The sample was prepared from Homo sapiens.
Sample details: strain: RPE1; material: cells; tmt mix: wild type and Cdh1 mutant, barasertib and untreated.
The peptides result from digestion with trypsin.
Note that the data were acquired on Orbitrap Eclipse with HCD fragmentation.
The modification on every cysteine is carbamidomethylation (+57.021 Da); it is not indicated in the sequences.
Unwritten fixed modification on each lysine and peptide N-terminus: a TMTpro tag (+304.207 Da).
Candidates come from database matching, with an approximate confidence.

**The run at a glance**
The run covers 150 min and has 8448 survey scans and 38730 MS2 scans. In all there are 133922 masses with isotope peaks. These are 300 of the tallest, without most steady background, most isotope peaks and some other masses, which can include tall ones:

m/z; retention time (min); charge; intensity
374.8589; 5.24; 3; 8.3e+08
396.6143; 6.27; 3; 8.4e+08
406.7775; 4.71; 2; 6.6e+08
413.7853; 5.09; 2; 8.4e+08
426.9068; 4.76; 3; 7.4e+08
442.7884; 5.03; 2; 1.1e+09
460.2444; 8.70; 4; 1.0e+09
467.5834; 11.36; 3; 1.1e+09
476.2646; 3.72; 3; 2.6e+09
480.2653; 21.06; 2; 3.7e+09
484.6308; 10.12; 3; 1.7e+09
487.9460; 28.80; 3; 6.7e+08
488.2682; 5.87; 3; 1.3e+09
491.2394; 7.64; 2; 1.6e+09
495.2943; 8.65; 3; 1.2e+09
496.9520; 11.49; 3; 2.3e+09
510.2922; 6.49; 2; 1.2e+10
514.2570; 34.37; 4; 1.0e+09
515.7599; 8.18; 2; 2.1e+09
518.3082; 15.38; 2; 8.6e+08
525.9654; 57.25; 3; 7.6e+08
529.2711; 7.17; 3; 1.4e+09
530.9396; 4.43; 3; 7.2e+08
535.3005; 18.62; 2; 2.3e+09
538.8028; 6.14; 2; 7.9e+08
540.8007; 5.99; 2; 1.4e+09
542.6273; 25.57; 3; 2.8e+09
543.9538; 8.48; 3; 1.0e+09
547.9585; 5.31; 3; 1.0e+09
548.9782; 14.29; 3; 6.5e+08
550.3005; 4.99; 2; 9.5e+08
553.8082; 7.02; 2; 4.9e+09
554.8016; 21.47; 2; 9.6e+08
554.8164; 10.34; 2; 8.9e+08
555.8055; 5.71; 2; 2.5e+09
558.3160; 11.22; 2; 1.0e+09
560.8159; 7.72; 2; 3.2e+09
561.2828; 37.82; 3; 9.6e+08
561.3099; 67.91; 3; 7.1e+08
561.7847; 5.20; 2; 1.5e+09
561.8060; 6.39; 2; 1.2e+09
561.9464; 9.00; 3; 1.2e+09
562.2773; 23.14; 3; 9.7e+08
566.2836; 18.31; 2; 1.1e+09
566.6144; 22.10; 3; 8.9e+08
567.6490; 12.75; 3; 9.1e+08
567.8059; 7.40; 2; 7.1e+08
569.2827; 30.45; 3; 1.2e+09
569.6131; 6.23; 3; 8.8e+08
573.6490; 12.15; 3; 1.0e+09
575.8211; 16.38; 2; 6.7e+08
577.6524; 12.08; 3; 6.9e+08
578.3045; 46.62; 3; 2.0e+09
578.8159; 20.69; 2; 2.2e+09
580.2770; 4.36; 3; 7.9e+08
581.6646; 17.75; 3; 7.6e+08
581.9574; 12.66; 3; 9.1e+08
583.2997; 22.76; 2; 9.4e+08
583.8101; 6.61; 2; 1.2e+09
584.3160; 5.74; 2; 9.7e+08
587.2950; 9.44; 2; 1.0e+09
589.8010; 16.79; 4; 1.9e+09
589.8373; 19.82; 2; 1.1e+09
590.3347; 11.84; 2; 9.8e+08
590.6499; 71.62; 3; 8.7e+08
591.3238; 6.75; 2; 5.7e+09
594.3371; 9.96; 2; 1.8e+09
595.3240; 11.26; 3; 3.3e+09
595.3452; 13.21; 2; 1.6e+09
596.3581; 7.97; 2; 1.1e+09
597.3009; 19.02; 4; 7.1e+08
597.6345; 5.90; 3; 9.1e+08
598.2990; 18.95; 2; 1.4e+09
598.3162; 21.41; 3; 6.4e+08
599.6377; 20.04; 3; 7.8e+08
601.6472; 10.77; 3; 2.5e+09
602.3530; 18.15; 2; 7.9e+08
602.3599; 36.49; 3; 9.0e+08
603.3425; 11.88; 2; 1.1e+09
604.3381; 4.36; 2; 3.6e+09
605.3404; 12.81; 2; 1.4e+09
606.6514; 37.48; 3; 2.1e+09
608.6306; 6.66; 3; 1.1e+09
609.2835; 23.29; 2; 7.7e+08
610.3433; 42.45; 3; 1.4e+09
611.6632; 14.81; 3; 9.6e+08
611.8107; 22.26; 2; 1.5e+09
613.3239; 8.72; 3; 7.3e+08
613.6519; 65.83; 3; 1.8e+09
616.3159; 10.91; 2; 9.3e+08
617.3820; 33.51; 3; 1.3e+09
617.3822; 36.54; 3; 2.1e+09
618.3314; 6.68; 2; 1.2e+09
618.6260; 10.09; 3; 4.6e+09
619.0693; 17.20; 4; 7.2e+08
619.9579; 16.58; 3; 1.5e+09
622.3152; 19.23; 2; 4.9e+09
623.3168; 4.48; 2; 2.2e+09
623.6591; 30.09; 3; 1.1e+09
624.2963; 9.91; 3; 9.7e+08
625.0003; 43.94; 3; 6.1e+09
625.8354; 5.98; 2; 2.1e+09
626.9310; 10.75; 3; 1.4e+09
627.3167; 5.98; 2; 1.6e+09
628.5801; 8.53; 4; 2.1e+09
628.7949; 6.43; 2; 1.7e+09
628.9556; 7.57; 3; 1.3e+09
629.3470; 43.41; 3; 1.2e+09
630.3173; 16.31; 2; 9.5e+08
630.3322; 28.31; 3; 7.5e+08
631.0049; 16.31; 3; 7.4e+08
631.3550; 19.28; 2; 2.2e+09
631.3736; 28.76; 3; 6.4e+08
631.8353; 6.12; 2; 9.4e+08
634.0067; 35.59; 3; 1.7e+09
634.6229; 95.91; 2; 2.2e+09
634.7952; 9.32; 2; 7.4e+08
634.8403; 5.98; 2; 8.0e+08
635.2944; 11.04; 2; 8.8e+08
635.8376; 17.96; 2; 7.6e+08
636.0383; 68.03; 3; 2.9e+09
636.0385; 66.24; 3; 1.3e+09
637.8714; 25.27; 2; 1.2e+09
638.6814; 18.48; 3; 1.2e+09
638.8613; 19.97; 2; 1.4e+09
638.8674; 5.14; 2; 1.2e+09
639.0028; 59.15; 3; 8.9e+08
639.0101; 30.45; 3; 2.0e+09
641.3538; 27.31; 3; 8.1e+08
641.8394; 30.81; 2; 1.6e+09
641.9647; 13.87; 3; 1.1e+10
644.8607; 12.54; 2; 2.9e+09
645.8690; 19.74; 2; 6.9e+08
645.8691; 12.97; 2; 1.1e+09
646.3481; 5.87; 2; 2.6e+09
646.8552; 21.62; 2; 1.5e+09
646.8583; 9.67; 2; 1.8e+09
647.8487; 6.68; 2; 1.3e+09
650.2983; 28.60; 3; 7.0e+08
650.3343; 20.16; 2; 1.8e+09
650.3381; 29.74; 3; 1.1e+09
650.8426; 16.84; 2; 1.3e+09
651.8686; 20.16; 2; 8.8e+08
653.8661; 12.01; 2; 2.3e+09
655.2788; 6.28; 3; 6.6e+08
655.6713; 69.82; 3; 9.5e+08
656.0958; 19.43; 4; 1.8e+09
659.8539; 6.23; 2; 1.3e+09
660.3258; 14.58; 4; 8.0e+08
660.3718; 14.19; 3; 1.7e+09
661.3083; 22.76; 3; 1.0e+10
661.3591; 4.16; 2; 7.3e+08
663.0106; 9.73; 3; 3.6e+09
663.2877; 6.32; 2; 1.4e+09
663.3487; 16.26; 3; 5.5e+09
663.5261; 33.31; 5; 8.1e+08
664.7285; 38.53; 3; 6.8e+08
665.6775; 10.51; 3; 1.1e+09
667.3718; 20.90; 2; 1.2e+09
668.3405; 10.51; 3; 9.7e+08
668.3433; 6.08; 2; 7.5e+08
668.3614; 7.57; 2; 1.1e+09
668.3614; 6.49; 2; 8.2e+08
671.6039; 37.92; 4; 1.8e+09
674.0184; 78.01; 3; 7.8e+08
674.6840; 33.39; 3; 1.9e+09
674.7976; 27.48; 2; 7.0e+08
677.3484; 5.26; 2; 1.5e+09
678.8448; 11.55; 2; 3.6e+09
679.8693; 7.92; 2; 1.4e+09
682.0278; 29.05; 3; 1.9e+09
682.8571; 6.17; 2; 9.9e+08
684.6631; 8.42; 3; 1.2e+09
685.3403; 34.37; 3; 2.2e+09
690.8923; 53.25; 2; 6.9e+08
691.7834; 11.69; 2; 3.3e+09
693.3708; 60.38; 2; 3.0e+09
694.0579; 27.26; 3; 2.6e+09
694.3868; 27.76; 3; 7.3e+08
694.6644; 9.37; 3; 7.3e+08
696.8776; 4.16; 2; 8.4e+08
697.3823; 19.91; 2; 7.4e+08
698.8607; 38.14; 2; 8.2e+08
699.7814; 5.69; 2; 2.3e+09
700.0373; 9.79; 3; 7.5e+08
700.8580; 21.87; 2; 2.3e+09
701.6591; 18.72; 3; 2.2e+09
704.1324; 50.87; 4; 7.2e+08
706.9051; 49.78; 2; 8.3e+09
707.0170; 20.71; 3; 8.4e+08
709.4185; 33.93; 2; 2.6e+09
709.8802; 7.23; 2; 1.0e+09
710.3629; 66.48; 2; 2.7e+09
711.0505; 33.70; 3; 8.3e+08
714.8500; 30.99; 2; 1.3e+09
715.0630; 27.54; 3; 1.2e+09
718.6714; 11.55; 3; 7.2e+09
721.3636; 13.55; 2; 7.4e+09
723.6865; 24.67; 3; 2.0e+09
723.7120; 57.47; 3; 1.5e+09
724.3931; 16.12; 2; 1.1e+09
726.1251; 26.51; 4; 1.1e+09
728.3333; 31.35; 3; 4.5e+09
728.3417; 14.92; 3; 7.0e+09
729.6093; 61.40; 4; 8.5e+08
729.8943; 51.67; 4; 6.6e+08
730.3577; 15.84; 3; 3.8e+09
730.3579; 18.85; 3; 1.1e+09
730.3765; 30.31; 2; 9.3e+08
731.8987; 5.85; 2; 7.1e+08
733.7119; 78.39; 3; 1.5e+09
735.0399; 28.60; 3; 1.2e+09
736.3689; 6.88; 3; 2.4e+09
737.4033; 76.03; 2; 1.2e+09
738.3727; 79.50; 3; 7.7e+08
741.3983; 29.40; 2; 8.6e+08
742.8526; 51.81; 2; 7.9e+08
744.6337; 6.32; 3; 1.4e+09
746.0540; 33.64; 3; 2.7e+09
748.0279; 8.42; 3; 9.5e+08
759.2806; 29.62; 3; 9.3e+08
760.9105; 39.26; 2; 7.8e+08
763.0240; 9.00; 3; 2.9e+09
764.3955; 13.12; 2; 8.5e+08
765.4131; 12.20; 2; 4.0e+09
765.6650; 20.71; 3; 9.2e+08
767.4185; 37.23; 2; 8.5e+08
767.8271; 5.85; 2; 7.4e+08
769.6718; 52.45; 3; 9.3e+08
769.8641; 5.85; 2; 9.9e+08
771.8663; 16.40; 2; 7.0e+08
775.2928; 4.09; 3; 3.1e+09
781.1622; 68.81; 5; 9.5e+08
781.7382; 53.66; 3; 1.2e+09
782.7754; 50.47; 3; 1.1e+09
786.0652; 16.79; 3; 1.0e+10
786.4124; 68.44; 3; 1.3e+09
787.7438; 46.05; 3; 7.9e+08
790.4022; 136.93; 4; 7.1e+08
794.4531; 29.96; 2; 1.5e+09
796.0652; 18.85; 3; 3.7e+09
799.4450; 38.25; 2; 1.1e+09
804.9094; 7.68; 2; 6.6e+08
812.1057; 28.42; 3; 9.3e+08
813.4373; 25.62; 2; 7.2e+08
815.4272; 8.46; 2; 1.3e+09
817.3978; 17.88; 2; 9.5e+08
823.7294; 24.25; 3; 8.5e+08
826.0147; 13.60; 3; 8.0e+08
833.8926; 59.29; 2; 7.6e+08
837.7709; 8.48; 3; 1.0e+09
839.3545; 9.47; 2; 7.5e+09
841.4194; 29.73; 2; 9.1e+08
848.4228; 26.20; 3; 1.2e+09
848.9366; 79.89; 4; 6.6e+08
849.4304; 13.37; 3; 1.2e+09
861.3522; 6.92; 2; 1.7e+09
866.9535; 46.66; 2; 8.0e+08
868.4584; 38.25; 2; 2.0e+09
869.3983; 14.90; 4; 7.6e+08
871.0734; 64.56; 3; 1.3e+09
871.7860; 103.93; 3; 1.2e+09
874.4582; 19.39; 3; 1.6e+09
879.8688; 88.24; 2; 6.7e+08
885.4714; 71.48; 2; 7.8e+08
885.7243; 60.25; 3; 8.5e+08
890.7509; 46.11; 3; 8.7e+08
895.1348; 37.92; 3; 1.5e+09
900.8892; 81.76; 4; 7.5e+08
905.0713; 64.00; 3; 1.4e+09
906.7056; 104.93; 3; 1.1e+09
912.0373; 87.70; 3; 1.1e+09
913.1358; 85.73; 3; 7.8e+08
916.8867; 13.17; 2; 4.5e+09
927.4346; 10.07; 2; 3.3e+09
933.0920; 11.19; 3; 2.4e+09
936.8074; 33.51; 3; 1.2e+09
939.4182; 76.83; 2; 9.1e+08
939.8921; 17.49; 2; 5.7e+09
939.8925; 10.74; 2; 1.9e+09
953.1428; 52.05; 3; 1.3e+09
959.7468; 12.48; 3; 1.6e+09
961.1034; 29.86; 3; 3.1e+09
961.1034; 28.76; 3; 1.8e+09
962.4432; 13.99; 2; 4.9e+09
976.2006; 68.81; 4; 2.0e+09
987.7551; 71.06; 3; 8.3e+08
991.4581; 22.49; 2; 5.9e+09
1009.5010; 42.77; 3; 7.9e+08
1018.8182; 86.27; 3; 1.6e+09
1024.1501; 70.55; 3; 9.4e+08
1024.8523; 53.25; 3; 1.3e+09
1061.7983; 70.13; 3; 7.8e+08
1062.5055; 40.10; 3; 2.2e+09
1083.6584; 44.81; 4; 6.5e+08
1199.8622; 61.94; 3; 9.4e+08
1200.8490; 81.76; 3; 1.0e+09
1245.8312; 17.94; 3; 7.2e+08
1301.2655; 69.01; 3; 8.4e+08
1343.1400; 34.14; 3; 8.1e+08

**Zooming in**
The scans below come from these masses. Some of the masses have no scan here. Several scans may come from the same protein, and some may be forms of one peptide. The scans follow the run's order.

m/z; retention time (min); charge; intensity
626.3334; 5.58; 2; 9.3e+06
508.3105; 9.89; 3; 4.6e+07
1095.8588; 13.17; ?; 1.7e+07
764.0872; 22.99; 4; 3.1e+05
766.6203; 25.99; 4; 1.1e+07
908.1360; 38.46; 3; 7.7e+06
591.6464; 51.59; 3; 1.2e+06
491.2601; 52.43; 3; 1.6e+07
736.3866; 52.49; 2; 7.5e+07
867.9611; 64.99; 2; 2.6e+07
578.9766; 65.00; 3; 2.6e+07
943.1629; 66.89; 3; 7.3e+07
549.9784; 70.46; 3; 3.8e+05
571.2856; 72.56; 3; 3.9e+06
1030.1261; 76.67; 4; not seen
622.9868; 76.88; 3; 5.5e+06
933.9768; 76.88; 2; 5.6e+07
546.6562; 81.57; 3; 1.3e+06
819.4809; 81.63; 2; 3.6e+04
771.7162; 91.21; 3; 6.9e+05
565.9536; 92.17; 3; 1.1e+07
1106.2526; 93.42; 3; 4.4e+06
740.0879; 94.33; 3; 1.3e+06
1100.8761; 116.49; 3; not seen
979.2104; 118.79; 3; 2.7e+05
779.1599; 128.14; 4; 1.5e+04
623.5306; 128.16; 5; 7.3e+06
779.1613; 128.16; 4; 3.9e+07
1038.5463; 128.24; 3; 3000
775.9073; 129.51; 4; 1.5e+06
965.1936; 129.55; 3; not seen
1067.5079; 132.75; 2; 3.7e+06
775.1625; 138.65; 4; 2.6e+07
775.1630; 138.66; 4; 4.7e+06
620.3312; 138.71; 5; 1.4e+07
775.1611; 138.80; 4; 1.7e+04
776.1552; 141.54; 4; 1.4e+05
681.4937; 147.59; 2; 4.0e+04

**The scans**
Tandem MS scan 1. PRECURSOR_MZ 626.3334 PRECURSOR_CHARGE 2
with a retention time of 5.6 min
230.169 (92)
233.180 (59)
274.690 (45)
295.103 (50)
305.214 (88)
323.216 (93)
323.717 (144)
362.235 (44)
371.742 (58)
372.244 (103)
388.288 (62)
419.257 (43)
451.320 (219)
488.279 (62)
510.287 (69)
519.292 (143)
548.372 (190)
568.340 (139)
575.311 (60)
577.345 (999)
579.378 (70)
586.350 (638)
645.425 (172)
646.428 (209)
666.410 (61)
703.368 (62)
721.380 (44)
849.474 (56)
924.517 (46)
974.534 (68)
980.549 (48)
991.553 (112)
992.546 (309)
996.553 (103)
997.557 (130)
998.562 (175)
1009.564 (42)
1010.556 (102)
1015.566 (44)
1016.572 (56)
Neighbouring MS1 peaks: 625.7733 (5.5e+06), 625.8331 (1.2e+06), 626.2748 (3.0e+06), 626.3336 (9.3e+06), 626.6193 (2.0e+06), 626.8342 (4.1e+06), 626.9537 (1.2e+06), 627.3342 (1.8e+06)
Match: GGS[Phospho]SGAK, good
From: Large ribosomal subunit protein uL14 (RPL23, P62829)
Assignments: y1 +K = 451.320; y3 +GA = 579.378; y4 +S = 666.410; b1 +G = 362.235; b2 +G = 419.257; b3-H3PO4 = 488.279; b4-H3PO4 = 575.311; b6-H3PO4 = 703.368; precursor-H3PO4^2 = 577.345; intact tag = 305.214

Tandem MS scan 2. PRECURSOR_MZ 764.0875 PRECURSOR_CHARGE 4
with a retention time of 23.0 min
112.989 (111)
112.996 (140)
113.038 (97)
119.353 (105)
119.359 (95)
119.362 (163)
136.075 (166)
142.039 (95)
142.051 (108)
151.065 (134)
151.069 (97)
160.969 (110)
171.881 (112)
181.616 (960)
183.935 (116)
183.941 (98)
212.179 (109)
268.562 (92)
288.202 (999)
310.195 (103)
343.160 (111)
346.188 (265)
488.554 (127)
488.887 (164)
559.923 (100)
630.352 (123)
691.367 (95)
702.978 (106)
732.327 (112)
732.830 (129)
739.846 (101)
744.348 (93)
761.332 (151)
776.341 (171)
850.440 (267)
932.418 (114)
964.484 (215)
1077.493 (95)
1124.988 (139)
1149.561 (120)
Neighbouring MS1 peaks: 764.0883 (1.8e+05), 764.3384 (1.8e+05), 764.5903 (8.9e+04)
Match: RDDAS[Phospho]MDRDDNQTGQNGYLNDIR, good
From: R3H domain-containing protein 2 (R3HDM2, Q9Y2K5)
Assignments: y2 +IR = 288.202; y5 +LND = 630.352; y7 +GY = 850.440; y8 +N = 964.484; y10 +GQ = 1149.561; b3 +RDD = 691.367; b3^2 = 346.188; b7-H3PO4 = 1077.493; b10-H3PO4^2 = 732.327; b14-H3PO4^2 = 932.418; internal-LND = 343.160; imm Y = 136.075; b10-H3PO4^2+i = 732.830

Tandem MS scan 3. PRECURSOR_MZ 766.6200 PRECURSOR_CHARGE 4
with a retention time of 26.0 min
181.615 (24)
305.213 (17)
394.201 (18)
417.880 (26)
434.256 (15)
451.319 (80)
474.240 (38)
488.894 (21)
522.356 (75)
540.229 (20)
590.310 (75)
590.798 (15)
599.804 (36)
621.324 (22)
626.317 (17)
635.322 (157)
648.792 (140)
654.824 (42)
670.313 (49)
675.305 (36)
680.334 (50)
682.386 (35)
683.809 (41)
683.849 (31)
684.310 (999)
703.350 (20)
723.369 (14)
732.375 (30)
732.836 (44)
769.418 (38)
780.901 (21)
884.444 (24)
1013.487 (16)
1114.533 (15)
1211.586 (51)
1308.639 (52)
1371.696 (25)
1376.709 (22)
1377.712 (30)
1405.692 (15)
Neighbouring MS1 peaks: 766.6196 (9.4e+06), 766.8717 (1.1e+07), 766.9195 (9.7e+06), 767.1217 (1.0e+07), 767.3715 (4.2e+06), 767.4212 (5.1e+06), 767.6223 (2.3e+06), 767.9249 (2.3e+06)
Match: ESS[Phospho]PPREEAPPPPPPTEDSCAK, fair; or ES[Phospho]SPPREEAPPPPPPTEDSCAK, speculative
From: DNA-binding protein SATB2 (SATB2, Q9UPW6)
Assignments, taking the likeliest candidate: y1 +K = 451.319; y2 +A = 522.356; y3 +C = 682.386; y4 +S = 769.418; y5 +D = 884.444; y6 +E = 1013.487; y7 +T = 1114.533; y8 +P = 1211.586; y9 +P = 1308.639; y9^2 = 654.824; y10 +P = 1405.692; y10^2 = 703.350; b1 +E = 434.256; b8^2 = 648.792; b9^2 +A = 684.310; b10^2 +P = 732.836; b3-H3PO4 = 590.310; b8-H3PO4^2 = 599.804; b9-H3PO4^2 = 635.322; b9-H2O^2 = 675.305; b10-H3PO4^2 = 683.849; b11-H3PO4^2 = 732.375; b12-H3PO4^2 = 780.901; internal-PPTED = 540.229; internal-PPREEA = 680.334; intact tag = 305.213

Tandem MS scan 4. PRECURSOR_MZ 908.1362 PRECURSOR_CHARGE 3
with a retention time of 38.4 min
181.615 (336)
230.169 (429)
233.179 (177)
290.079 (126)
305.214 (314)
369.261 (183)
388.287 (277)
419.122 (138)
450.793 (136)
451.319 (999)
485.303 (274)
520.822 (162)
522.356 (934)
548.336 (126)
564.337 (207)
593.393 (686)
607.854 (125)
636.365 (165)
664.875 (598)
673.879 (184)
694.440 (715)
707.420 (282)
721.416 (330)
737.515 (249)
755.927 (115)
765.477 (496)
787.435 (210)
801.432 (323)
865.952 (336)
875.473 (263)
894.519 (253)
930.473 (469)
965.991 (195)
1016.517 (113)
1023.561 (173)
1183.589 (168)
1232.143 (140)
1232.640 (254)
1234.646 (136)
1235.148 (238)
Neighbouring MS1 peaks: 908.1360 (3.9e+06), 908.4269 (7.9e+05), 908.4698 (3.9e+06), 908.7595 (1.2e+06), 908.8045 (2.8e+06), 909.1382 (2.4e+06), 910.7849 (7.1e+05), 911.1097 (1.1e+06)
Match: KYS[Phospho]ASSGGLCEEATAAK, firm
From: Mediator of RNA polymerase II transcription subunit 13 (MED13, Q9UHV7)
Assignments: y1 +K = 451.319; y2 +A = 522.356; y3 +A = 593.393; y4 +T = 694.440; y5 +A = 765.477; y6 +E = 894.519; y7 +E = 1023.561; y8 +C = 1183.589; b1 +K = 737.515; b1^2 = 369.261; b2^2 +Y = 450.793; b3-H3PO4^2 = 485.303; b4-H3PO4^2 = 520.822; b5-H3PO4^2 = 564.337; b6-H3PO4^2 = 607.854; b7-H3PO4^2 = 636.365; b8-H3PO4^2 = 664.875; b9-H3PO4^2 = 721.416; b10-H3PO4^2 = 801.432; b11-H3PO4^2 = 865.952; b12-H3PO4^2 = 930.473; b13-H3PO4^2 = 965.991; b14-H3PO4^2 = 1016.517; precursor-H3PO4^3 = 875.473; internal-CE = 290.079; internal-CEE = 419.122; intact tag = 305.214

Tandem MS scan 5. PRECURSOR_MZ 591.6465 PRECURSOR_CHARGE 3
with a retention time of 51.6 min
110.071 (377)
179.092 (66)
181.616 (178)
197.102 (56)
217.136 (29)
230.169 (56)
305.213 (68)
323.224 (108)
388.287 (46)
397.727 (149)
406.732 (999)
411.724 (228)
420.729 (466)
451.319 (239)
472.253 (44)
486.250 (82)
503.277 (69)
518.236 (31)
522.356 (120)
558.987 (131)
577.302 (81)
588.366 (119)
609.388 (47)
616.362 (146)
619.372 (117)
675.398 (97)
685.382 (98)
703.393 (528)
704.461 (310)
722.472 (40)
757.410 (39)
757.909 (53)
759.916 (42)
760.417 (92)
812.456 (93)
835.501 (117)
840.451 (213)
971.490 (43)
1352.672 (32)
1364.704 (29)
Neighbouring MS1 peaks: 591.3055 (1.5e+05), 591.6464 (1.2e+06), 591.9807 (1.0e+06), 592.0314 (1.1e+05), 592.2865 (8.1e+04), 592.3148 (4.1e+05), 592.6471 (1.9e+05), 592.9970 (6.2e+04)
Match: M[Oxidation]WY[Phospho]GLLGTK, fair; or M[Oxidation]WYGLLGT[Phospho]K, speculative
From: Diacylglycerol kinase kappa (DGKK, Q5KSL6)
Assignments, taking the likeliest candidate: y1 +K = 451.319; y3 +GT = 609.388; y4 +L = 722.472; y4-H2O = 704.461; precursor-H3PO4^3 = 558.987; intact tag = 305.213

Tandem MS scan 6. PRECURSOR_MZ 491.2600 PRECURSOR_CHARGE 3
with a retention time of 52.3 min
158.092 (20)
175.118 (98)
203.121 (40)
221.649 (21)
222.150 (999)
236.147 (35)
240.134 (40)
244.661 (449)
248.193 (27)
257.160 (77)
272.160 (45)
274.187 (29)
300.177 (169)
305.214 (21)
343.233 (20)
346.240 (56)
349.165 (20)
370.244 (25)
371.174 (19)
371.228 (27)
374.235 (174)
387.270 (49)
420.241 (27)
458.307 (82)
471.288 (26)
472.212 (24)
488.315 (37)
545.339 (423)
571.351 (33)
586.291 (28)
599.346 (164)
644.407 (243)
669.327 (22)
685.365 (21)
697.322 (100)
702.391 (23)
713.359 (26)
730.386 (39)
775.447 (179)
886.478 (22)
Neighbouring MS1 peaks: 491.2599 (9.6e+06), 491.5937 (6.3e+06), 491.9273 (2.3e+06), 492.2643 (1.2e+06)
Match: S[Phospho]PQMVSAIVR, firm
From: Catenin beta-1 (CTNNB1, P35222)
Assignments: y1 +R = 175.118; y2 +V = 274.187; y3 +I = 387.270; y4 +A = 458.307; y5 +S = 545.339; y6 +V = 644.407; y7 +M = 775.447; b1 +S[Phospho] = 472.212; b3 +PQ = 697.322; y1-NH3 = 158.092; y2-NH3 = 257.160; y3-NH3 = 370.244; y8-NH3 = 886.478; b2-H3PO4 = 471.288; b3-H3PO4 = 599.346; b4-H3PO4 = 730.386; a3 = 669.327; internal-SAI = 272.160; internal-VSAI = 371.228; intact tag = 305.214

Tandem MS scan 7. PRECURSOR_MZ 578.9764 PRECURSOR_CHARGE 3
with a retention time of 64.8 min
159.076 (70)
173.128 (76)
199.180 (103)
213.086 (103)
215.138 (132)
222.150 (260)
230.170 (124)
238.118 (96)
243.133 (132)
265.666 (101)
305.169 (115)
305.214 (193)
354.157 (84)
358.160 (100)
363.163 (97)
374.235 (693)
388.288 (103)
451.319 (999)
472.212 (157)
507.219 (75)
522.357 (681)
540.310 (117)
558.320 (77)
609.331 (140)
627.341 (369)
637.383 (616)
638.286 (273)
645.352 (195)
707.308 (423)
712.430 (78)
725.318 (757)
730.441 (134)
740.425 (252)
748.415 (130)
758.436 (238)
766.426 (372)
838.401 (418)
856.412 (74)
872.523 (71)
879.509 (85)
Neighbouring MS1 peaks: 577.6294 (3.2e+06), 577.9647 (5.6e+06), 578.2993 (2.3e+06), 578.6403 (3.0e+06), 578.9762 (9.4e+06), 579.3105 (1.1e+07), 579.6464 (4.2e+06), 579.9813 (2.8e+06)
Match: S[Phospho]PSSLLEDAK, firm
From: Tyrosine-protein kinase ABL2 (ABL2, P42684)
Assignments: y1 +K = 451.319; y2 +A = 522.357; y3 +D = 637.383; y4 +E = 766.426; y5 +L = 879.509; b1 +S[Phospho] = 472.212; b5 = 856.412; y4-H2O = 748.415; b3-H3PO4 = 558.320; b3-H2O = 638.286; b4-H3PO4 = 645.352; b4-H2O = 725.318; b5-H3PO4 = 758.436; b5-H2O = 838.401; internal-LE-CO = 215.138; internal-LE = 243.133; internal-LED = 358.160; intact tag = 305.214

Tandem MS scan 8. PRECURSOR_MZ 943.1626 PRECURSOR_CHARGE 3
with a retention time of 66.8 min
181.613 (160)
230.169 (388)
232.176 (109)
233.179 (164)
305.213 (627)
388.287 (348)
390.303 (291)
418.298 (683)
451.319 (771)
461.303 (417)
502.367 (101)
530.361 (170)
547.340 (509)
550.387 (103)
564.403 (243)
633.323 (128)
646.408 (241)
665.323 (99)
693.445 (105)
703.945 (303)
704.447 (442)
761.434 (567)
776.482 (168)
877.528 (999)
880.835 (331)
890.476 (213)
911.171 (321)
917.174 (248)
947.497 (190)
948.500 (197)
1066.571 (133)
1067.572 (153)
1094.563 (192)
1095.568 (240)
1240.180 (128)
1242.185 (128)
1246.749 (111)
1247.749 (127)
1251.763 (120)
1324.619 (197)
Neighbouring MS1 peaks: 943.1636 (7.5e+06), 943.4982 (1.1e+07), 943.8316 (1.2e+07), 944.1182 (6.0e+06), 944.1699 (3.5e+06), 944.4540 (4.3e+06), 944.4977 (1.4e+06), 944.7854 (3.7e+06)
Match: IEVDEGFCS[Phospho]PKPSEIK, firm
From: Mediator of RNA polymerase II transcription subunit 13 (MED13, Q9UHV7)
Assignments: y1 +K = 451.319; y2 +I = 564.403; y3 +E = 693.445; y5 +PS = 877.528; y7^2 +PK = 703.945; b1 +I = 418.298; b2 +E = 547.340; b3 +V = 646.408; b4 +D = 761.434; b5 +E = 890.476; b6 +G = 947.497; b7 +F = 1094.563; a1 = 390.303; a7 = 1066.571; internal-PK-CO = 502.367; internal-PK = 530.361; intact tag = 305.213; y7^2+i = 704.447; b6+i = 948.500; a7+i = 1067.572; b7+i = 1095.568

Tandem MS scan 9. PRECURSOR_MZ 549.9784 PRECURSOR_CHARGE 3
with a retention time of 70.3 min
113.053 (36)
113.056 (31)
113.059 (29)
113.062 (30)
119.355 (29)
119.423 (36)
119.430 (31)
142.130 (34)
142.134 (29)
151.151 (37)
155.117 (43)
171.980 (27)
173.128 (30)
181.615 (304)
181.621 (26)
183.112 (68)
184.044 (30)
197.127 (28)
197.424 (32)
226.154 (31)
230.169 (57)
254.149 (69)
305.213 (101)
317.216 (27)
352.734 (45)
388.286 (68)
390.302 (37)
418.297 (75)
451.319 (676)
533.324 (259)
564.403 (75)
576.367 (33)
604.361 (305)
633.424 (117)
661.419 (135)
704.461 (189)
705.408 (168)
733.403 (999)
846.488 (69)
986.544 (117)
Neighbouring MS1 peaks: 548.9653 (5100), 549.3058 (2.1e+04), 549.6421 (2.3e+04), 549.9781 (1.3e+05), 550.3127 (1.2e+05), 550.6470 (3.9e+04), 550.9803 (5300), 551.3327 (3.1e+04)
Match: IDAEIAS[Phospho]LK, firm
From: Coiled-coil domain-containing protein 90B, mitochondrial (CCDC90B, Q9GZT6)
Assignments: y1 +K = 451.319; y2 +L = 564.403; b1 +I = 418.297; b2 +D = 533.324; b3 +A = 604.361; b4 +E = 733.403; b5 +I = 846.488; y3-H3PO4 = 633.424; y3-H3PO4^2 = 317.216; y4-H3PO4 = 704.461; y4-H3PO4^2 = 352.734; b7-H3PO4 = 986.544; a1 = 390.302; a3 = 576.367; a4 = 705.408; intact tag = 305.213

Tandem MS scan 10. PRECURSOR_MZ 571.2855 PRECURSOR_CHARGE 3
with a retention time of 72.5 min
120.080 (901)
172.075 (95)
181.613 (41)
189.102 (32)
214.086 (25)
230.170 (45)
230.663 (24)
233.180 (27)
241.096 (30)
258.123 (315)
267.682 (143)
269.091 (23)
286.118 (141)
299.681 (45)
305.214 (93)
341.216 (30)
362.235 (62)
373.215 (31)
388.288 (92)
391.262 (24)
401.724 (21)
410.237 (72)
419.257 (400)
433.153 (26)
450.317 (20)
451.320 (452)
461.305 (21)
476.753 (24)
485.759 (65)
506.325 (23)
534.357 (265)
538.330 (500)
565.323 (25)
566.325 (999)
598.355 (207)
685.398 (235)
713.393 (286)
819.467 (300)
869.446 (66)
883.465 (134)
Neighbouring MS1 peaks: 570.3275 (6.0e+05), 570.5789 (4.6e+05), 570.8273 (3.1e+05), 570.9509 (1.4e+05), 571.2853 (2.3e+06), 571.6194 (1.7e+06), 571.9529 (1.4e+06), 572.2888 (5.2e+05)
Match: GGFFS[Phospho]SFM[Oxidation]K, tentative; or GGFFSS[Phospho]FM[Oxidation]K, tentative
From: Tyrosine-protein kinase ABL2 (ABL2, P42684)
Assignments, taking the likeliest candidate: y1 +K = 451.320; y2 +M[Oxidation] = 598.355; y2^2 = 299.681; y3^2 +F = 373.215; b1 +G = 362.235; b2 +G = 419.257; b3 +F = 566.325; b4 +F = 713.393; y2-CH4SO = 534.357; y2-CH4SO^2 = 267.682; y3-CH4SO^2 = 341.216; b6-H3PO4 = 869.446; a2 = 391.262; a3 = 538.330; a4 = 685.398; imm F = 120.080; intact tag = 305.214

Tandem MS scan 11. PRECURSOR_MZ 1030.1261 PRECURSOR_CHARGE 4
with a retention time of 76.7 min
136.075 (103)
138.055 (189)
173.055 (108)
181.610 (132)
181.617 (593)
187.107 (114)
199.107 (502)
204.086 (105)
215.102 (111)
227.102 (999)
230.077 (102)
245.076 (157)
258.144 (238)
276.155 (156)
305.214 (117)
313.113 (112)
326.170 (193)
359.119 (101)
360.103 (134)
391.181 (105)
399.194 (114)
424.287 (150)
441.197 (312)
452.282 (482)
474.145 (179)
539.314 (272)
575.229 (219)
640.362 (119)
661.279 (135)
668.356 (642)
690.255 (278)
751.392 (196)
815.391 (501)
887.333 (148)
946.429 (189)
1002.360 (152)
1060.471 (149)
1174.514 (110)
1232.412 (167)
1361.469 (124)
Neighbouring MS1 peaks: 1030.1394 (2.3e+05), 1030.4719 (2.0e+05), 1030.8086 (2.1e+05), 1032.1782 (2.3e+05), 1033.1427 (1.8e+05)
Match: unknown

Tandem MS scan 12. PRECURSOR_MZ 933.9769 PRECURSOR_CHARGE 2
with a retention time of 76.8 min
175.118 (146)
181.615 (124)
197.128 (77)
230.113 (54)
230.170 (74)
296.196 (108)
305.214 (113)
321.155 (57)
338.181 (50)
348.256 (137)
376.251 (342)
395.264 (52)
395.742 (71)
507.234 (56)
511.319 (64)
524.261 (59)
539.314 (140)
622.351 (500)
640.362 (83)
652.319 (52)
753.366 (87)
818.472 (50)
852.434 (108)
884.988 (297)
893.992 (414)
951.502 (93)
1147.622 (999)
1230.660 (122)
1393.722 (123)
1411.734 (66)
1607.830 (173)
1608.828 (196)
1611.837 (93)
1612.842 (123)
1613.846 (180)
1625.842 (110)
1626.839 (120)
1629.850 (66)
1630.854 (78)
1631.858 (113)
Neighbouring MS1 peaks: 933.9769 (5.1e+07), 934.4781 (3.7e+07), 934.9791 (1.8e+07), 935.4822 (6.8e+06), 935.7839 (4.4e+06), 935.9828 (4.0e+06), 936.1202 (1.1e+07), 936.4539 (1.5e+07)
Match: AYT[Phospho]PVVVTQWYR, firm
From: Cyclin-dependent kinase 11A (CDK11A, Q9UQ88)
Assignments: y1 +R = 175.118; y2 +Y = 338.181; y3 +W = 524.261; y4 +Q = 652.319; y5 +T = 753.366; y6 +V = 852.434; y7 +V = 951.502; y9 +PV = 1147.622; b1 +A = 376.251; b2 +Y = 539.314; y2-NH3 = 321.155; y3-NH3 = 507.234; y10-H3PO4 = 1230.660; y11-H3PO4 = 1393.722; b3-H3PO4 = 622.351; b5-H3PO4 = 818.472; a1 = 348.256; a2 = 511.319; precursor-H3PO4^2 = 884.988; internal-PV = 197.128; internal-TQ = 230.113; internal-PVV = 296.196; internal-PVVV = 395.264; intact tag = 305.214

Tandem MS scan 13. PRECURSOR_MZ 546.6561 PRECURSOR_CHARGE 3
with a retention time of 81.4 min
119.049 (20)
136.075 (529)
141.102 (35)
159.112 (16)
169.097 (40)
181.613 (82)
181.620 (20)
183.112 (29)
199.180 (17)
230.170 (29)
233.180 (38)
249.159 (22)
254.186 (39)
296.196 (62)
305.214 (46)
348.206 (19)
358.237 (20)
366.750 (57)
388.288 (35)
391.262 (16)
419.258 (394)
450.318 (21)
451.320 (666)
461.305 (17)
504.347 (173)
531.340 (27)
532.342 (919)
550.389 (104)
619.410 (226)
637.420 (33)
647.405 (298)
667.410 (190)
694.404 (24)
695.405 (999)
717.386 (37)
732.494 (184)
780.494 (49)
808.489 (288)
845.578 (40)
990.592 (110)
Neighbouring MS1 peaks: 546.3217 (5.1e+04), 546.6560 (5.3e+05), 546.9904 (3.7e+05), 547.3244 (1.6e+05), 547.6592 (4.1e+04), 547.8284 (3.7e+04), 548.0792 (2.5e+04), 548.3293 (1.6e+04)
Match: NLYIIS[Phospho]VK, firm
From: Large ribosomal subunit protein uL14 (RPL23, P62829)
Assignments: y1 +K = 451.320; y2 +V = 550.389; y3 +S[Phospho] = 717.386; b1 +N = 419.258; b2 +L = 532.342; b3 +Y = 695.405; b4 +I = 808.489; y3-H3PO4 = 619.410; y4-H3PO4 = 732.494; y4-H3PO4^2 = 366.750; y5-H3PO4 = 845.578; b6-H3PO4 = 990.592; a1 = 391.262; a2 = 504.347; a3 = 667.410; a4 = 780.494; imm Y = 136.075; intact tag = 305.214

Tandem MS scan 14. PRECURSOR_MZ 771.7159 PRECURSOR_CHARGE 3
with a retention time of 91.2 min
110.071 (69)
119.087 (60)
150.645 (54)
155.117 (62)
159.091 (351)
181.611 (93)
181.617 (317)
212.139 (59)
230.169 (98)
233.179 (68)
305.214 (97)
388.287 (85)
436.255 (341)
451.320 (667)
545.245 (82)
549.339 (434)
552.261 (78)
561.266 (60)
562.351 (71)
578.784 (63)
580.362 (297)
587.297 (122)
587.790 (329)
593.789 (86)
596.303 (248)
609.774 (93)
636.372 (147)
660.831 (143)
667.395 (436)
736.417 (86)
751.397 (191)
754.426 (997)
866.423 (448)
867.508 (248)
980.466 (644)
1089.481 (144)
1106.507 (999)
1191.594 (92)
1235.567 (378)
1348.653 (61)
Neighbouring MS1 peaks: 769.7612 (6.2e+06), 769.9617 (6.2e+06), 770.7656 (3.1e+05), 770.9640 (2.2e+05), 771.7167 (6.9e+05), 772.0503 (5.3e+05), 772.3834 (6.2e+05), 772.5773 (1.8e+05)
Match: MISDDNWS[Phospho]LLSSEK, firm
From: CASP8-associated protein 2 (CASP8AP2, Q9UKL3)
Assignments: y1 +K = 451.320; y2 +E = 580.362; y3 +S = 667.395; y4 +S = 754.426; y5 +L = 867.508; b1 +M = 436.255; b2 +I = 549.339; b3 +S = 636.372; b4 +D = 751.397; b5 +D = 866.423; b6 +N = 980.466; y2-H2O = 562.351; y4-H2O = 736.417; b8-H3PO4 = 1235.567; b9-H3PO4 = 1348.653; imm W = 159.091; intact tag = 305.214

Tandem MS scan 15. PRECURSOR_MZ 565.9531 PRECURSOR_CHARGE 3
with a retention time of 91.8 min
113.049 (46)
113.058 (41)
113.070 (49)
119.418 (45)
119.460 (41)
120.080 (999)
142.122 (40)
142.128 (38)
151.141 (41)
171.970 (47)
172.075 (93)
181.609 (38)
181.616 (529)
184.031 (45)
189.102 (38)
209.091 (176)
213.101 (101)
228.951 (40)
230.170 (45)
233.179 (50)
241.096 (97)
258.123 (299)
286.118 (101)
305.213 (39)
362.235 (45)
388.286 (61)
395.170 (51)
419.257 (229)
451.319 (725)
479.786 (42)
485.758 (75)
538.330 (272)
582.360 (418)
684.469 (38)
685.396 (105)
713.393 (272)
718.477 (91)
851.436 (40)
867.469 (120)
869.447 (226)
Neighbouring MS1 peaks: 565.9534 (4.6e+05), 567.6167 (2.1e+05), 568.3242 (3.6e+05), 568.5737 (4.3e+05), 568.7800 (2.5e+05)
Match: GGFFS[Phospho]SFMK, tentative; or GGFFSS[Phospho]FMK, speculative
From: Tyrosine-protein kinase ABL2 (ABL2, P42684)
Assignments, taking the likeliest candidate: y1 +K = 451.319; y2 +M = 582.360; b1 +G = 362.235; b2 +G = 419.257; b4 +FF = 713.393; b6-H3PO4 = 869.447; a3 = 538.330; a4 = 685.396; imm F = 120.080; intact tag = 305.213

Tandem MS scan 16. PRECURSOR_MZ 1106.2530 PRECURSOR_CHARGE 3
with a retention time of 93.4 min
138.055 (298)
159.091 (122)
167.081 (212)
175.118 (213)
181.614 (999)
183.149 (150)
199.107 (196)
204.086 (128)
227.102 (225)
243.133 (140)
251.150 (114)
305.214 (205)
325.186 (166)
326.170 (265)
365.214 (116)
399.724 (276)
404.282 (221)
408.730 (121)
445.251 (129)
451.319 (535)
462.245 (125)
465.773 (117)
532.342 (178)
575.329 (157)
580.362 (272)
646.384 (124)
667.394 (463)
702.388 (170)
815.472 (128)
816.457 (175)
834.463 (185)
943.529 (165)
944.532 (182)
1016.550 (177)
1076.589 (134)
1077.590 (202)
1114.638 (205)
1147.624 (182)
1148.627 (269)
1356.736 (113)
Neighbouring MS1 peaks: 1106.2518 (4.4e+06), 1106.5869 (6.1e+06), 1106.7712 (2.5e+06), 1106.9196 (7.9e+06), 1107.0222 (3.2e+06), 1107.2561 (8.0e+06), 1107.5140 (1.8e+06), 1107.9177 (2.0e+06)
Match: VQNTSLEAIVQNASSDNQGIQLSAVQAAR, good
From: Importin subunit alpha-3 (KPNA4, O00629)
Assignments: y1 +R = 175.118; y4 +QAA = 445.251; y7 +SAV = 702.388; y8 +L = 815.472; y9 +Q = 943.529; b1 +V = 404.282; b2 +Q = 532.342; b3 +N = 646.384; b5 +TS = 834.463; b7 +LE = 1076.589; b8 +A = 1147.624; y8-NH3^2 = 399.724; b5-H2O = 816.457; intact tag = 305.214; y9+i = 944.532

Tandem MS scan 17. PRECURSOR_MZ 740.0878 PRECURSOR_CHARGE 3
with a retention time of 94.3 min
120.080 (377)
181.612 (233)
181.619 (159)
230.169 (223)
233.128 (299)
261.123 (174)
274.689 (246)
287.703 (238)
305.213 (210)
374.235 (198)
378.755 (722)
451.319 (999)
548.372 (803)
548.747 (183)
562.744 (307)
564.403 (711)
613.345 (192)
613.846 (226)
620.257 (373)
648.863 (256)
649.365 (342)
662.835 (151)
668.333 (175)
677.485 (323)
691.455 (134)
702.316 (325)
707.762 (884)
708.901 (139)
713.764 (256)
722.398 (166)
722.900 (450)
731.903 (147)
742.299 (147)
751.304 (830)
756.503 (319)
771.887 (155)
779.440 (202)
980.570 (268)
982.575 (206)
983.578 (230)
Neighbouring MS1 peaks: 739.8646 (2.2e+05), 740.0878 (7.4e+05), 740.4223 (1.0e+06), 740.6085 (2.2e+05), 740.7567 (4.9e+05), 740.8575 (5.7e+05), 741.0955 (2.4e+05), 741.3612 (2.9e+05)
Match: LRLS[Phospho]PNEEAFILK, firm
From: Centrosomal protein of 295 kDa (CEP295, Q9C0D2)
Assignments: y1 +K = 451.319; y2 +L = 564.403; y3 +I = 677.485; b2^2 +LR = 287.703; b4-H3PO4 = 756.503; b4-H3PO4^2 = 378.755; b8-H3PO4^2 = 613.345; b9-H3PO4^2 = 648.863; b10-H3PO4^2 = 722.398; imm F = 120.080; intact tag = 305.213; b8-H3PO4^2+i = 613.846; b9-H3PO4^2+i = 649.365

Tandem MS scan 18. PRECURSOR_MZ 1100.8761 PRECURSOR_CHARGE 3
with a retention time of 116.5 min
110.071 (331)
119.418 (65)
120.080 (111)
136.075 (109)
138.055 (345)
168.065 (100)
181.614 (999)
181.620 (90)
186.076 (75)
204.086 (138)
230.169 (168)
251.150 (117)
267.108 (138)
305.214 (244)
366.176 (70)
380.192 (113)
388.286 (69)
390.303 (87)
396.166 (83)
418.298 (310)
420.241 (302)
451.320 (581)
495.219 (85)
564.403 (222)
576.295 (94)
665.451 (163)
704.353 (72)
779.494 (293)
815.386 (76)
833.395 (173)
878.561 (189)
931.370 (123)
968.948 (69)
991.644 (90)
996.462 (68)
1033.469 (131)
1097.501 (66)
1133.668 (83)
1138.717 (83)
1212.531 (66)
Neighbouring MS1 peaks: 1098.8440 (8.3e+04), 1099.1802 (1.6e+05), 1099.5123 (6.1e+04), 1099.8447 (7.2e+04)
Match: DSS[Phospho]QEYTDSTGIDLHEFLVNTLK, fair; or DS[Phospho]SQEYTDSTGIDLHEFLVNTLK, speculative
From: R3H domain-containing protein 2 (R3HDM2, Q9Y2K5) (or a close relative)
Assignments, taking the likeliest candidate: y1 +K = 451.320; y2 +L = 564.403; y3 +T = 665.451; y4 +N = 779.494; y5 +V = 878.561; y6 +L = 991.644; y7 +F = 1138.717; b1 +D = 420.241; b5 = 931.370; b3-H3PO4 = 576.295; b4-H3PO4 = 704.353; b5-H3PO4 = 833.395; b6-H3PO4 = 996.462; b7-H3PO4 = 1097.501; b8-H3PO4 = 1212.531; internal-LH = 251.150; internal-HE = 267.108; internal-DLH = 366.176; internal-LHE = 380.192; internal-DLHE = 495.219; imm H = 110.071; imm F = 120.080; imm Y = 136.075; intact tag = 305.214

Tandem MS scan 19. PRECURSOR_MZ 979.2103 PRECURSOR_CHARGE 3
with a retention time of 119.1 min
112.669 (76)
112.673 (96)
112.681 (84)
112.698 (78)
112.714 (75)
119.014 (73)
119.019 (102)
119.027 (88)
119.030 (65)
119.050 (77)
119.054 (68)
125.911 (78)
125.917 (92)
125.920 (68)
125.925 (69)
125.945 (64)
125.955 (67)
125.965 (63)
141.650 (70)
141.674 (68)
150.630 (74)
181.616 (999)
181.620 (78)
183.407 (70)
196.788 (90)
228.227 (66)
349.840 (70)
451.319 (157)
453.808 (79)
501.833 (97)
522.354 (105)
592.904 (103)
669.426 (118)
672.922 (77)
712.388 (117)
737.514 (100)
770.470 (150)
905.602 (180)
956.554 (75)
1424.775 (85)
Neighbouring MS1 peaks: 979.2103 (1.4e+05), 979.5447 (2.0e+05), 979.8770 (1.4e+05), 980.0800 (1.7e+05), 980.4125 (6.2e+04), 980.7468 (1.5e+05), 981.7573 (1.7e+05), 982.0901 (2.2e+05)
Match: KVS[Phospho]PPLMAPPCIWTFAK, firm
From: Protein TMED8 (TMED8, Q6PL24)
Assignments: y1 +K = 451.319; y2 +A = 522.354; y3 +F = 669.426; y4 +T = 770.470; y5 +W = 956.554; y9^2 = 712.388; b1 +K = 737.514; b3-H3PO4 = 905.602; b4-H3PO4^2 = 501.833; b7-NH3 = 1424.775

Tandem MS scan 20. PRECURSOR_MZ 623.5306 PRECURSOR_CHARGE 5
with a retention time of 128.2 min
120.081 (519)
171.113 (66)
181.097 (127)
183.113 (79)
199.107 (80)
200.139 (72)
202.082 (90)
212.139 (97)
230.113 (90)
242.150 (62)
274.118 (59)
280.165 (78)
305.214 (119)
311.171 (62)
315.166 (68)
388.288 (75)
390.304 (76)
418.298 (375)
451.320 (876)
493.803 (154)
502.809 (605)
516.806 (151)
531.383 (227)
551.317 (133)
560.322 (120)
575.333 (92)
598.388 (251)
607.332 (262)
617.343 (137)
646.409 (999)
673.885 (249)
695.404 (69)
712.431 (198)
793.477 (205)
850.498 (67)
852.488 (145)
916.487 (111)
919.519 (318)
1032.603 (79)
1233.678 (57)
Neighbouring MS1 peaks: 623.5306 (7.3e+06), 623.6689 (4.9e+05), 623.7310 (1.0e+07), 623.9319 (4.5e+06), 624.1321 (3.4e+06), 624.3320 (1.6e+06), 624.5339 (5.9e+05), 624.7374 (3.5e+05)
Match: LLDFGS[Phospho]LSNLQVTQPTVGM[Oxidation]NFK, good
From: Small ribosomal subunit protein eS17 (RPS17, P08708)
Assignments: y1 +K = 451.320; y2 +F = 598.388; y3 +N = 712.431; y5 +GM[Oxidation] = 916.487; y8^2 +PTV = 607.332; b1 +L = 418.298; b2 +L = 531.383; b3 +D = 646.409; b4 +F = 793.477; b5 +G = 850.498; y3-NH3 = 695.404; y5-CH4SO = 852.488; y8-CH4SO^2 = 575.333; b6-H3PO4 = 919.519; b7-H3PO4 = 1032.603; b9-H3PO4 = 1233.678; a1 = 390.304; internal-PT-CO = 171.113; internal-PT-H2O = 181.097; internal-PT = 199.107; internal-SN = 202.082; internal-TQ = 230.113; internal-LQ = 242.150; internal-LSN = 315.166; imm F = 120.081; intact tag = 305.214

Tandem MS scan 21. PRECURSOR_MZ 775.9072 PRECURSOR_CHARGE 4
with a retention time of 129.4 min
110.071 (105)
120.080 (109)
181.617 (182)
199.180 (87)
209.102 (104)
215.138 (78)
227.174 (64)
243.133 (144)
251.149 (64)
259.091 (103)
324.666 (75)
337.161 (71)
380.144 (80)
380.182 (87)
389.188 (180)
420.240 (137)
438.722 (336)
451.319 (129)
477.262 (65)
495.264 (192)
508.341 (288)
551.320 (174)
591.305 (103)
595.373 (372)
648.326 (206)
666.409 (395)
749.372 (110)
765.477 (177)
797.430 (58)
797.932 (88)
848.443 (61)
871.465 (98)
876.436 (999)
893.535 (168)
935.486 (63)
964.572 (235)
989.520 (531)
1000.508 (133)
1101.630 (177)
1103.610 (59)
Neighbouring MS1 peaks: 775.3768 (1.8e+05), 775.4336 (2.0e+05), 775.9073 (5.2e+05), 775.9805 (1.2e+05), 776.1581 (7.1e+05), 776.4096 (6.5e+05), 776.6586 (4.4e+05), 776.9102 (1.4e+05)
Match: DGNGEVLLEEFSEYIHAQVASGK, firm
From: Peptidyl-prolyl cis-trans isomerase FKBP9 (FKBP9, O95302) (or a close relative)
Assignments: y1 +K = 451.319; y2 +G = 508.341; y3 +S = 595.373; y4 +A = 666.409; y5 +V = 765.477; y6 +Q = 893.535; y7 +A = 964.572; y8 +H = 1101.630; y8^2 = 551.320; y12^2 = 797.430; y14^2 +EF = 935.486; b1 +D = 420.240; b2 +G = 477.262; b3 +N = 591.305; b4 +G = 648.326; b6 +EV = 876.436; b7 +L = 989.520; a6 = 848.443; internal-LL-CO = 199.180; internal-HA = 209.102; internal-LE-CO = 215.138; internal-LL = 227.174; internal-LE = 243.133; internal-IH = 251.149; internal-EE = 259.091; internal-HAQ = 337.161; internal-SEY = 380.144; imm H = 110.071; imm F = 120.080; y12^2+i = 797.932

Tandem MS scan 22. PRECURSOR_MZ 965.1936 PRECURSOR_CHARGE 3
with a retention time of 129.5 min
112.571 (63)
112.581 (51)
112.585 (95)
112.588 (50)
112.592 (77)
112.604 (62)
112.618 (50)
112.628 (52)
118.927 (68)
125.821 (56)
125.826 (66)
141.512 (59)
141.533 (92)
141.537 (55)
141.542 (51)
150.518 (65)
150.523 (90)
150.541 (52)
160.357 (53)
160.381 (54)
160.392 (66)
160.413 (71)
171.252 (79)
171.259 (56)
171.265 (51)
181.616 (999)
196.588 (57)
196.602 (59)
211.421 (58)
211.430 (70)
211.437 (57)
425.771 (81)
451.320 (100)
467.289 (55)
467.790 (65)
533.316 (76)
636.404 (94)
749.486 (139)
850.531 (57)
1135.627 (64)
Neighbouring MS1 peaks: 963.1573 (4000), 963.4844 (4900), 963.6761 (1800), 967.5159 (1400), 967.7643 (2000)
Match: FLAITTDCLQILAYGNQESK, speculative; or FLAITTDCLQLLAYGNQESK, speculative
From: Catenin beta-1 (CTNNB1, P35222) (or a close relative), if the peptide is right
Assignments, taking the likeliest candidate: y1 +K = 451.320; b3 +FLA = 636.404; b4 +I = 749.486; b5 +T = 850.531

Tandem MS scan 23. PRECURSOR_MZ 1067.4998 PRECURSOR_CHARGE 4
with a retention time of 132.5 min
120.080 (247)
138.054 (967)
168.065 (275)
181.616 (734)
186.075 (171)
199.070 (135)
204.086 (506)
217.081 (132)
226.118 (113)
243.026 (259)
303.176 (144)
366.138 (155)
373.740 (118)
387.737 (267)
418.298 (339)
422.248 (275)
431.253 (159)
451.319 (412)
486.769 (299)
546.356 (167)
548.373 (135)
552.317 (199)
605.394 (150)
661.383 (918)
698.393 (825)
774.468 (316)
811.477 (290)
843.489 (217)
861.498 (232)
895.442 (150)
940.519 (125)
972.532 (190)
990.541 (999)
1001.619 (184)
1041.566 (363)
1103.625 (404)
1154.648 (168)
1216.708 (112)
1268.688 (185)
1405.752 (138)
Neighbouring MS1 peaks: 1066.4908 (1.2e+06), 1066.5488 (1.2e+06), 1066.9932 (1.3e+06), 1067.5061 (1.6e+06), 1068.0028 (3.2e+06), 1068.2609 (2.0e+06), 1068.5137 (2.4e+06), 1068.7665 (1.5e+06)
Match: no confident match

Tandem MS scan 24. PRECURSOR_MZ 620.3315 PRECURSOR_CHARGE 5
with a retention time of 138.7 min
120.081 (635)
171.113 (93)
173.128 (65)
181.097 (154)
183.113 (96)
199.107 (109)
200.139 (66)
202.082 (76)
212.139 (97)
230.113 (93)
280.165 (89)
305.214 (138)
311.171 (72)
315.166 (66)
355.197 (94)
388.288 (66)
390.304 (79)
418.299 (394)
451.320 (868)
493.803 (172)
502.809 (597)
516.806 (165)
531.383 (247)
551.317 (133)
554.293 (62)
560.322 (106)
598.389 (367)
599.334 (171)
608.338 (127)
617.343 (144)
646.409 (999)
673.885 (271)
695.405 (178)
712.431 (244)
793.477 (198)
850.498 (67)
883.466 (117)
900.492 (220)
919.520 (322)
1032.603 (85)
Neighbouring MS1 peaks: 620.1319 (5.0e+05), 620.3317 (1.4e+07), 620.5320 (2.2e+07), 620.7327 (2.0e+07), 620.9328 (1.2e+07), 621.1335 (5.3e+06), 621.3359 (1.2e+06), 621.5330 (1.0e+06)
Compared with scan 20, the neutral mass is about 16.00 Da lighter. Shared peaks include scan 20's b1, b2, b3, b4, b5, y1, y2 and y3. Moved by the same mass, divided by the ion's charge: that scan's y5 to 900.492, y8^2 to 599.334.
Match: LLDFGS[Phospho]LSNLQVTQPTVGMNFK, good
From: Small ribosomal subunit protein eS17 (RPS17, P08708)
Assignments: y1 +K = 451.320; y2 +F = 598.389; y3 +N = 712.431; y5 +GM = 900.492; y8^2 +PTV = 599.334; b1 +L = 418.299; b2 +L = 531.383; b3 +D = 646.409; b4 +F = 793.477; b5 +G = 850.498; y3-NH3 = 695.405; y5-NH3 = 883.466; b6-H3PO4 = 919.520; b7-H3PO4 = 1032.603; a1 = 390.304; internal-PT-CO = 171.113; internal-PT-H2O = 181.097; internal-PT = 199.107; internal-SN = 202.082; internal-TQ = 230.113; internal-LSN = 315.166; internal-PTVG = 355.197; imm F = 120.081; intact tag = 305.214

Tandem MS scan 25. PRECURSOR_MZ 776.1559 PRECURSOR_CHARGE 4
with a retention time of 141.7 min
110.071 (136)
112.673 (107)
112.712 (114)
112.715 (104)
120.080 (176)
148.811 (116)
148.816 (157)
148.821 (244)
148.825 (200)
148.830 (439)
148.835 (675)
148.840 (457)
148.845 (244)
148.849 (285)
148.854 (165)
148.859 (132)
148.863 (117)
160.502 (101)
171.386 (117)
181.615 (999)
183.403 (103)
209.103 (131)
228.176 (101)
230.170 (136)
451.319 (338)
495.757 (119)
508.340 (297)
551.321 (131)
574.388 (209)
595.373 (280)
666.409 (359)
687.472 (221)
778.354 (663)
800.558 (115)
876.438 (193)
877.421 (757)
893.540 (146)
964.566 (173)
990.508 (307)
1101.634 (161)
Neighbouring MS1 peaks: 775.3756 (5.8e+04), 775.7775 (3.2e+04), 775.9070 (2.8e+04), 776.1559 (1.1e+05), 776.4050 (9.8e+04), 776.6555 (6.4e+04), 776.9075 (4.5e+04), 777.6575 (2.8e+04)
Relative to scan 21, this peptide measures about 0.99 Da heavier. The peaks in common include scan 21's y1, y2, y3, y4, y6, y7, y8 and y8^2. Moved by the same mass: scan 21's b6 to 877.421, b7 to 990.508.
Match: DGN[Deamidated]GEVLLEEFSEYIHAQVASGK, good
From: Peptidyl-prolyl cis-trans isomerase FKBP9 (FKBP9, O95302) (or a close relative)
Assignments: y1 +K = 451.319; y2 +G = 508.340; y3 +S = 595.373; y4 +A = 666.409; y6 +QV = 893.540; y7 +A = 964.566; y8 +H = 1101.634; y8^2 = 551.321; b5 = 778.354; b6 +V = 877.421; b7 +L = 990.508; imm H = 110.071; imm F = 120.080

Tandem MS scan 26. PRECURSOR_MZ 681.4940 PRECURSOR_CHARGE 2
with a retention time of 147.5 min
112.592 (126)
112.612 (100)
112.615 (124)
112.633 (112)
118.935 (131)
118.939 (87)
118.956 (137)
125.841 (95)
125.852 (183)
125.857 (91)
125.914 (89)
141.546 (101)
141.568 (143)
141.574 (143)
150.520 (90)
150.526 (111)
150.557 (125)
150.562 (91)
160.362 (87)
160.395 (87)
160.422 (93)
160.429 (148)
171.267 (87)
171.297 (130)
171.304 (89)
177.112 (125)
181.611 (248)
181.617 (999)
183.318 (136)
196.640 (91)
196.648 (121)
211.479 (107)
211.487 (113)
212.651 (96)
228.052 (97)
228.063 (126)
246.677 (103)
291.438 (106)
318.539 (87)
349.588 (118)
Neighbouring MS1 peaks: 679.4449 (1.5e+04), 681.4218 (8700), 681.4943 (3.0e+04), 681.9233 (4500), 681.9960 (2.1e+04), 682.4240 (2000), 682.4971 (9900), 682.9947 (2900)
Match: no confident match

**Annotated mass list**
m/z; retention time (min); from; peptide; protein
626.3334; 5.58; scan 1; GGS[Phospho]SGAK; RPL23
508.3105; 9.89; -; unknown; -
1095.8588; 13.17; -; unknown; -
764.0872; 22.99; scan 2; RDDAS[Phospho]MDRDDNQTGQNGYLNDIR; R3HDM2
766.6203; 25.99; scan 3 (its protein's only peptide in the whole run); ESS[Phospho]PPREEAPPPPPPTEDSCAK (site uncertain); SATB2 (rests on one peptide)
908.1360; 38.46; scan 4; KYS[Phospho]ASSGGLCEEATAAK; MED13
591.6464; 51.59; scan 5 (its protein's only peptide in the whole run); M[Oxidation]WY[Phospho]GLLGTK (site uncertain); DGKK (rests on one peptide)
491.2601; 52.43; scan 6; S[Phospho]PQMVSAIVR; CTNNB1
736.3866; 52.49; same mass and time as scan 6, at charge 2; S[Phospho]PQMVSAIVR; CTNNB1
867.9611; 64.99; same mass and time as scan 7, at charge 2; S[Phospho]PSSLLEDAK; ABL2
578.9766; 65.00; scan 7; S[Phospho]PSSLLEDAK; ABL2
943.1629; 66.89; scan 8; IEVDEGFCS[Phospho]PKPSEIK; MED13
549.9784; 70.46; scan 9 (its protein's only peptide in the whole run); IDAEIAS[Phospho]LK; CCDC90B (rests on one peptide)
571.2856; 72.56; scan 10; GGFFS[Phospho]SFM[Oxidation]K (site uncertain); ABL2
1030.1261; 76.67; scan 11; unknown; -
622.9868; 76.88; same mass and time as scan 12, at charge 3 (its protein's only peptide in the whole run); AYT[Phospho]PVVVTQWYR; CDK11A (rests on one peptide)
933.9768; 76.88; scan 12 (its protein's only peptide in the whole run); AYT[Phospho]PVVVTQWYR; CDK11A (rests on one peptide)
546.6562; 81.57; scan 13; NLYIIS[Phospho]VK; RPL23
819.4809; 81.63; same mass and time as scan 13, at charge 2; NLYIIS[Phospho]VK; RPL23
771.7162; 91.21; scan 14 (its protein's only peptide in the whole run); MISDDNWS[Phospho]LLSSEK; CASP8AP2 (rests on one peptide)
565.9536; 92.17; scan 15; GGFFS[Phospho]SFMK (site uncertain); ABL2
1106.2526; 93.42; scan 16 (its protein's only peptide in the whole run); VQNTSLEAIVQNASSDNQGIQLSAVQAAR; KPNA4 (rests on one peptide)
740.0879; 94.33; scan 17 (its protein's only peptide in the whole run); LRLS[Phospho]PNEEAFILK; CEP295 (rests on one peptide)
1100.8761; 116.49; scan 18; DSS[Phospho]QEYTDSTGIDLHEFLVNTLK (site uncertain); R3HDM2 (or a close relative)
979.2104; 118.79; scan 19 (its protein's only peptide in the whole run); KVS[Phospho]PPLMAPPCIWTFAK; TMED8 (rests on one peptide)
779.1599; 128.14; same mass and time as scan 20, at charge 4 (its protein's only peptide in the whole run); LLDFGS[Phospho]LSNLQVTQPTVGM[Oxidation]NFK; RPS17 (rests on one peptide)
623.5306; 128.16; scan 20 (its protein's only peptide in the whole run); LLDFGS[Phospho]LSNLQVTQPTVGM[Oxidation]NFK; RPS17 (rests on one peptide)
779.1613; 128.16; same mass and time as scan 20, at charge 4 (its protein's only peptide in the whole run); LLDFGS[Phospho]LSNLQVTQPTVGM[Oxidation]NFK; RPS17 (rests on one peptide)
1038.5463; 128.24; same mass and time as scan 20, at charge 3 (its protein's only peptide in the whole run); LLDFGS[Phospho]LSNLQVTQPTVGM[Oxidation]NFK; RPS17 (rests on one peptide)
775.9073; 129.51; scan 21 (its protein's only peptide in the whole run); DGNGEVLLEEFSEYIHAQVASGK; FKBP9 (or a close relative) (rests on one peptide)
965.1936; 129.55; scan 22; FLAITTDCLQILAYGNQESK (only a guess); CTNNB1 (or a close relative), if the peptide is right
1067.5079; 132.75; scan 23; unknown; -
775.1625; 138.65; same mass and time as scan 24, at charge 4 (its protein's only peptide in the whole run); LLDFGS[Phospho]LSNLQVTQPTVGMNFK; RPS17 (rests on one peptide)
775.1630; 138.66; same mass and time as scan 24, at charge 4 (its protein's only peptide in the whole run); LLDFGS[Phospho]LSNLQVTQPTVGMNFK; RPS17 (rests on one peptide)
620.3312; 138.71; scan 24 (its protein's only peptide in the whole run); LLDFGS[Phospho]LSNLQVTQPTVGMNFK; RPS17 (rests on one peptide)
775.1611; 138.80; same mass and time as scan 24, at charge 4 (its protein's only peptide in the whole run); LLDFGS[Phospho]LSNLQVTQPTVGMNFK; RPS17 (rests on one peptide)
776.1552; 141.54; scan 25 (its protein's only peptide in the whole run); DGN[Deamidated]GEVLLEEFSEYIHAQVASGK; FKBP9 (or a close relative) (rests on one peptide)
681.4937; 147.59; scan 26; unknown; -

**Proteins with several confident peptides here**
- Scans 1 and 13: 2 peptides of Large ribosomal subunit protein uL14 (RPL23, P62829). These scans cover residues 7-13 and 36-43 of its 140 residues.
- Scans 2 and 18: 2 peptides of R3H domain-containing protein 2 (R3HDM2, Q9Y2K5). These scans cover residues 141-163 and 259-281 of its 976 residues. 1 of the peptides could also come from a close relative.
- Scans 4 and 8: 2 peptides of Mediator of RNA polymerase II transcription subunit 13 (MED13, Q9UHV7). These scans cover residues 393-409 and 882-897 of its 2174 residues.
- Scans 7, 10 and 15: 2 peptides of Tyrosine-protein kinase ABL2 (ABL2, P42684). These scans cover residues 631-640 and 650-658 of its 1182 residues.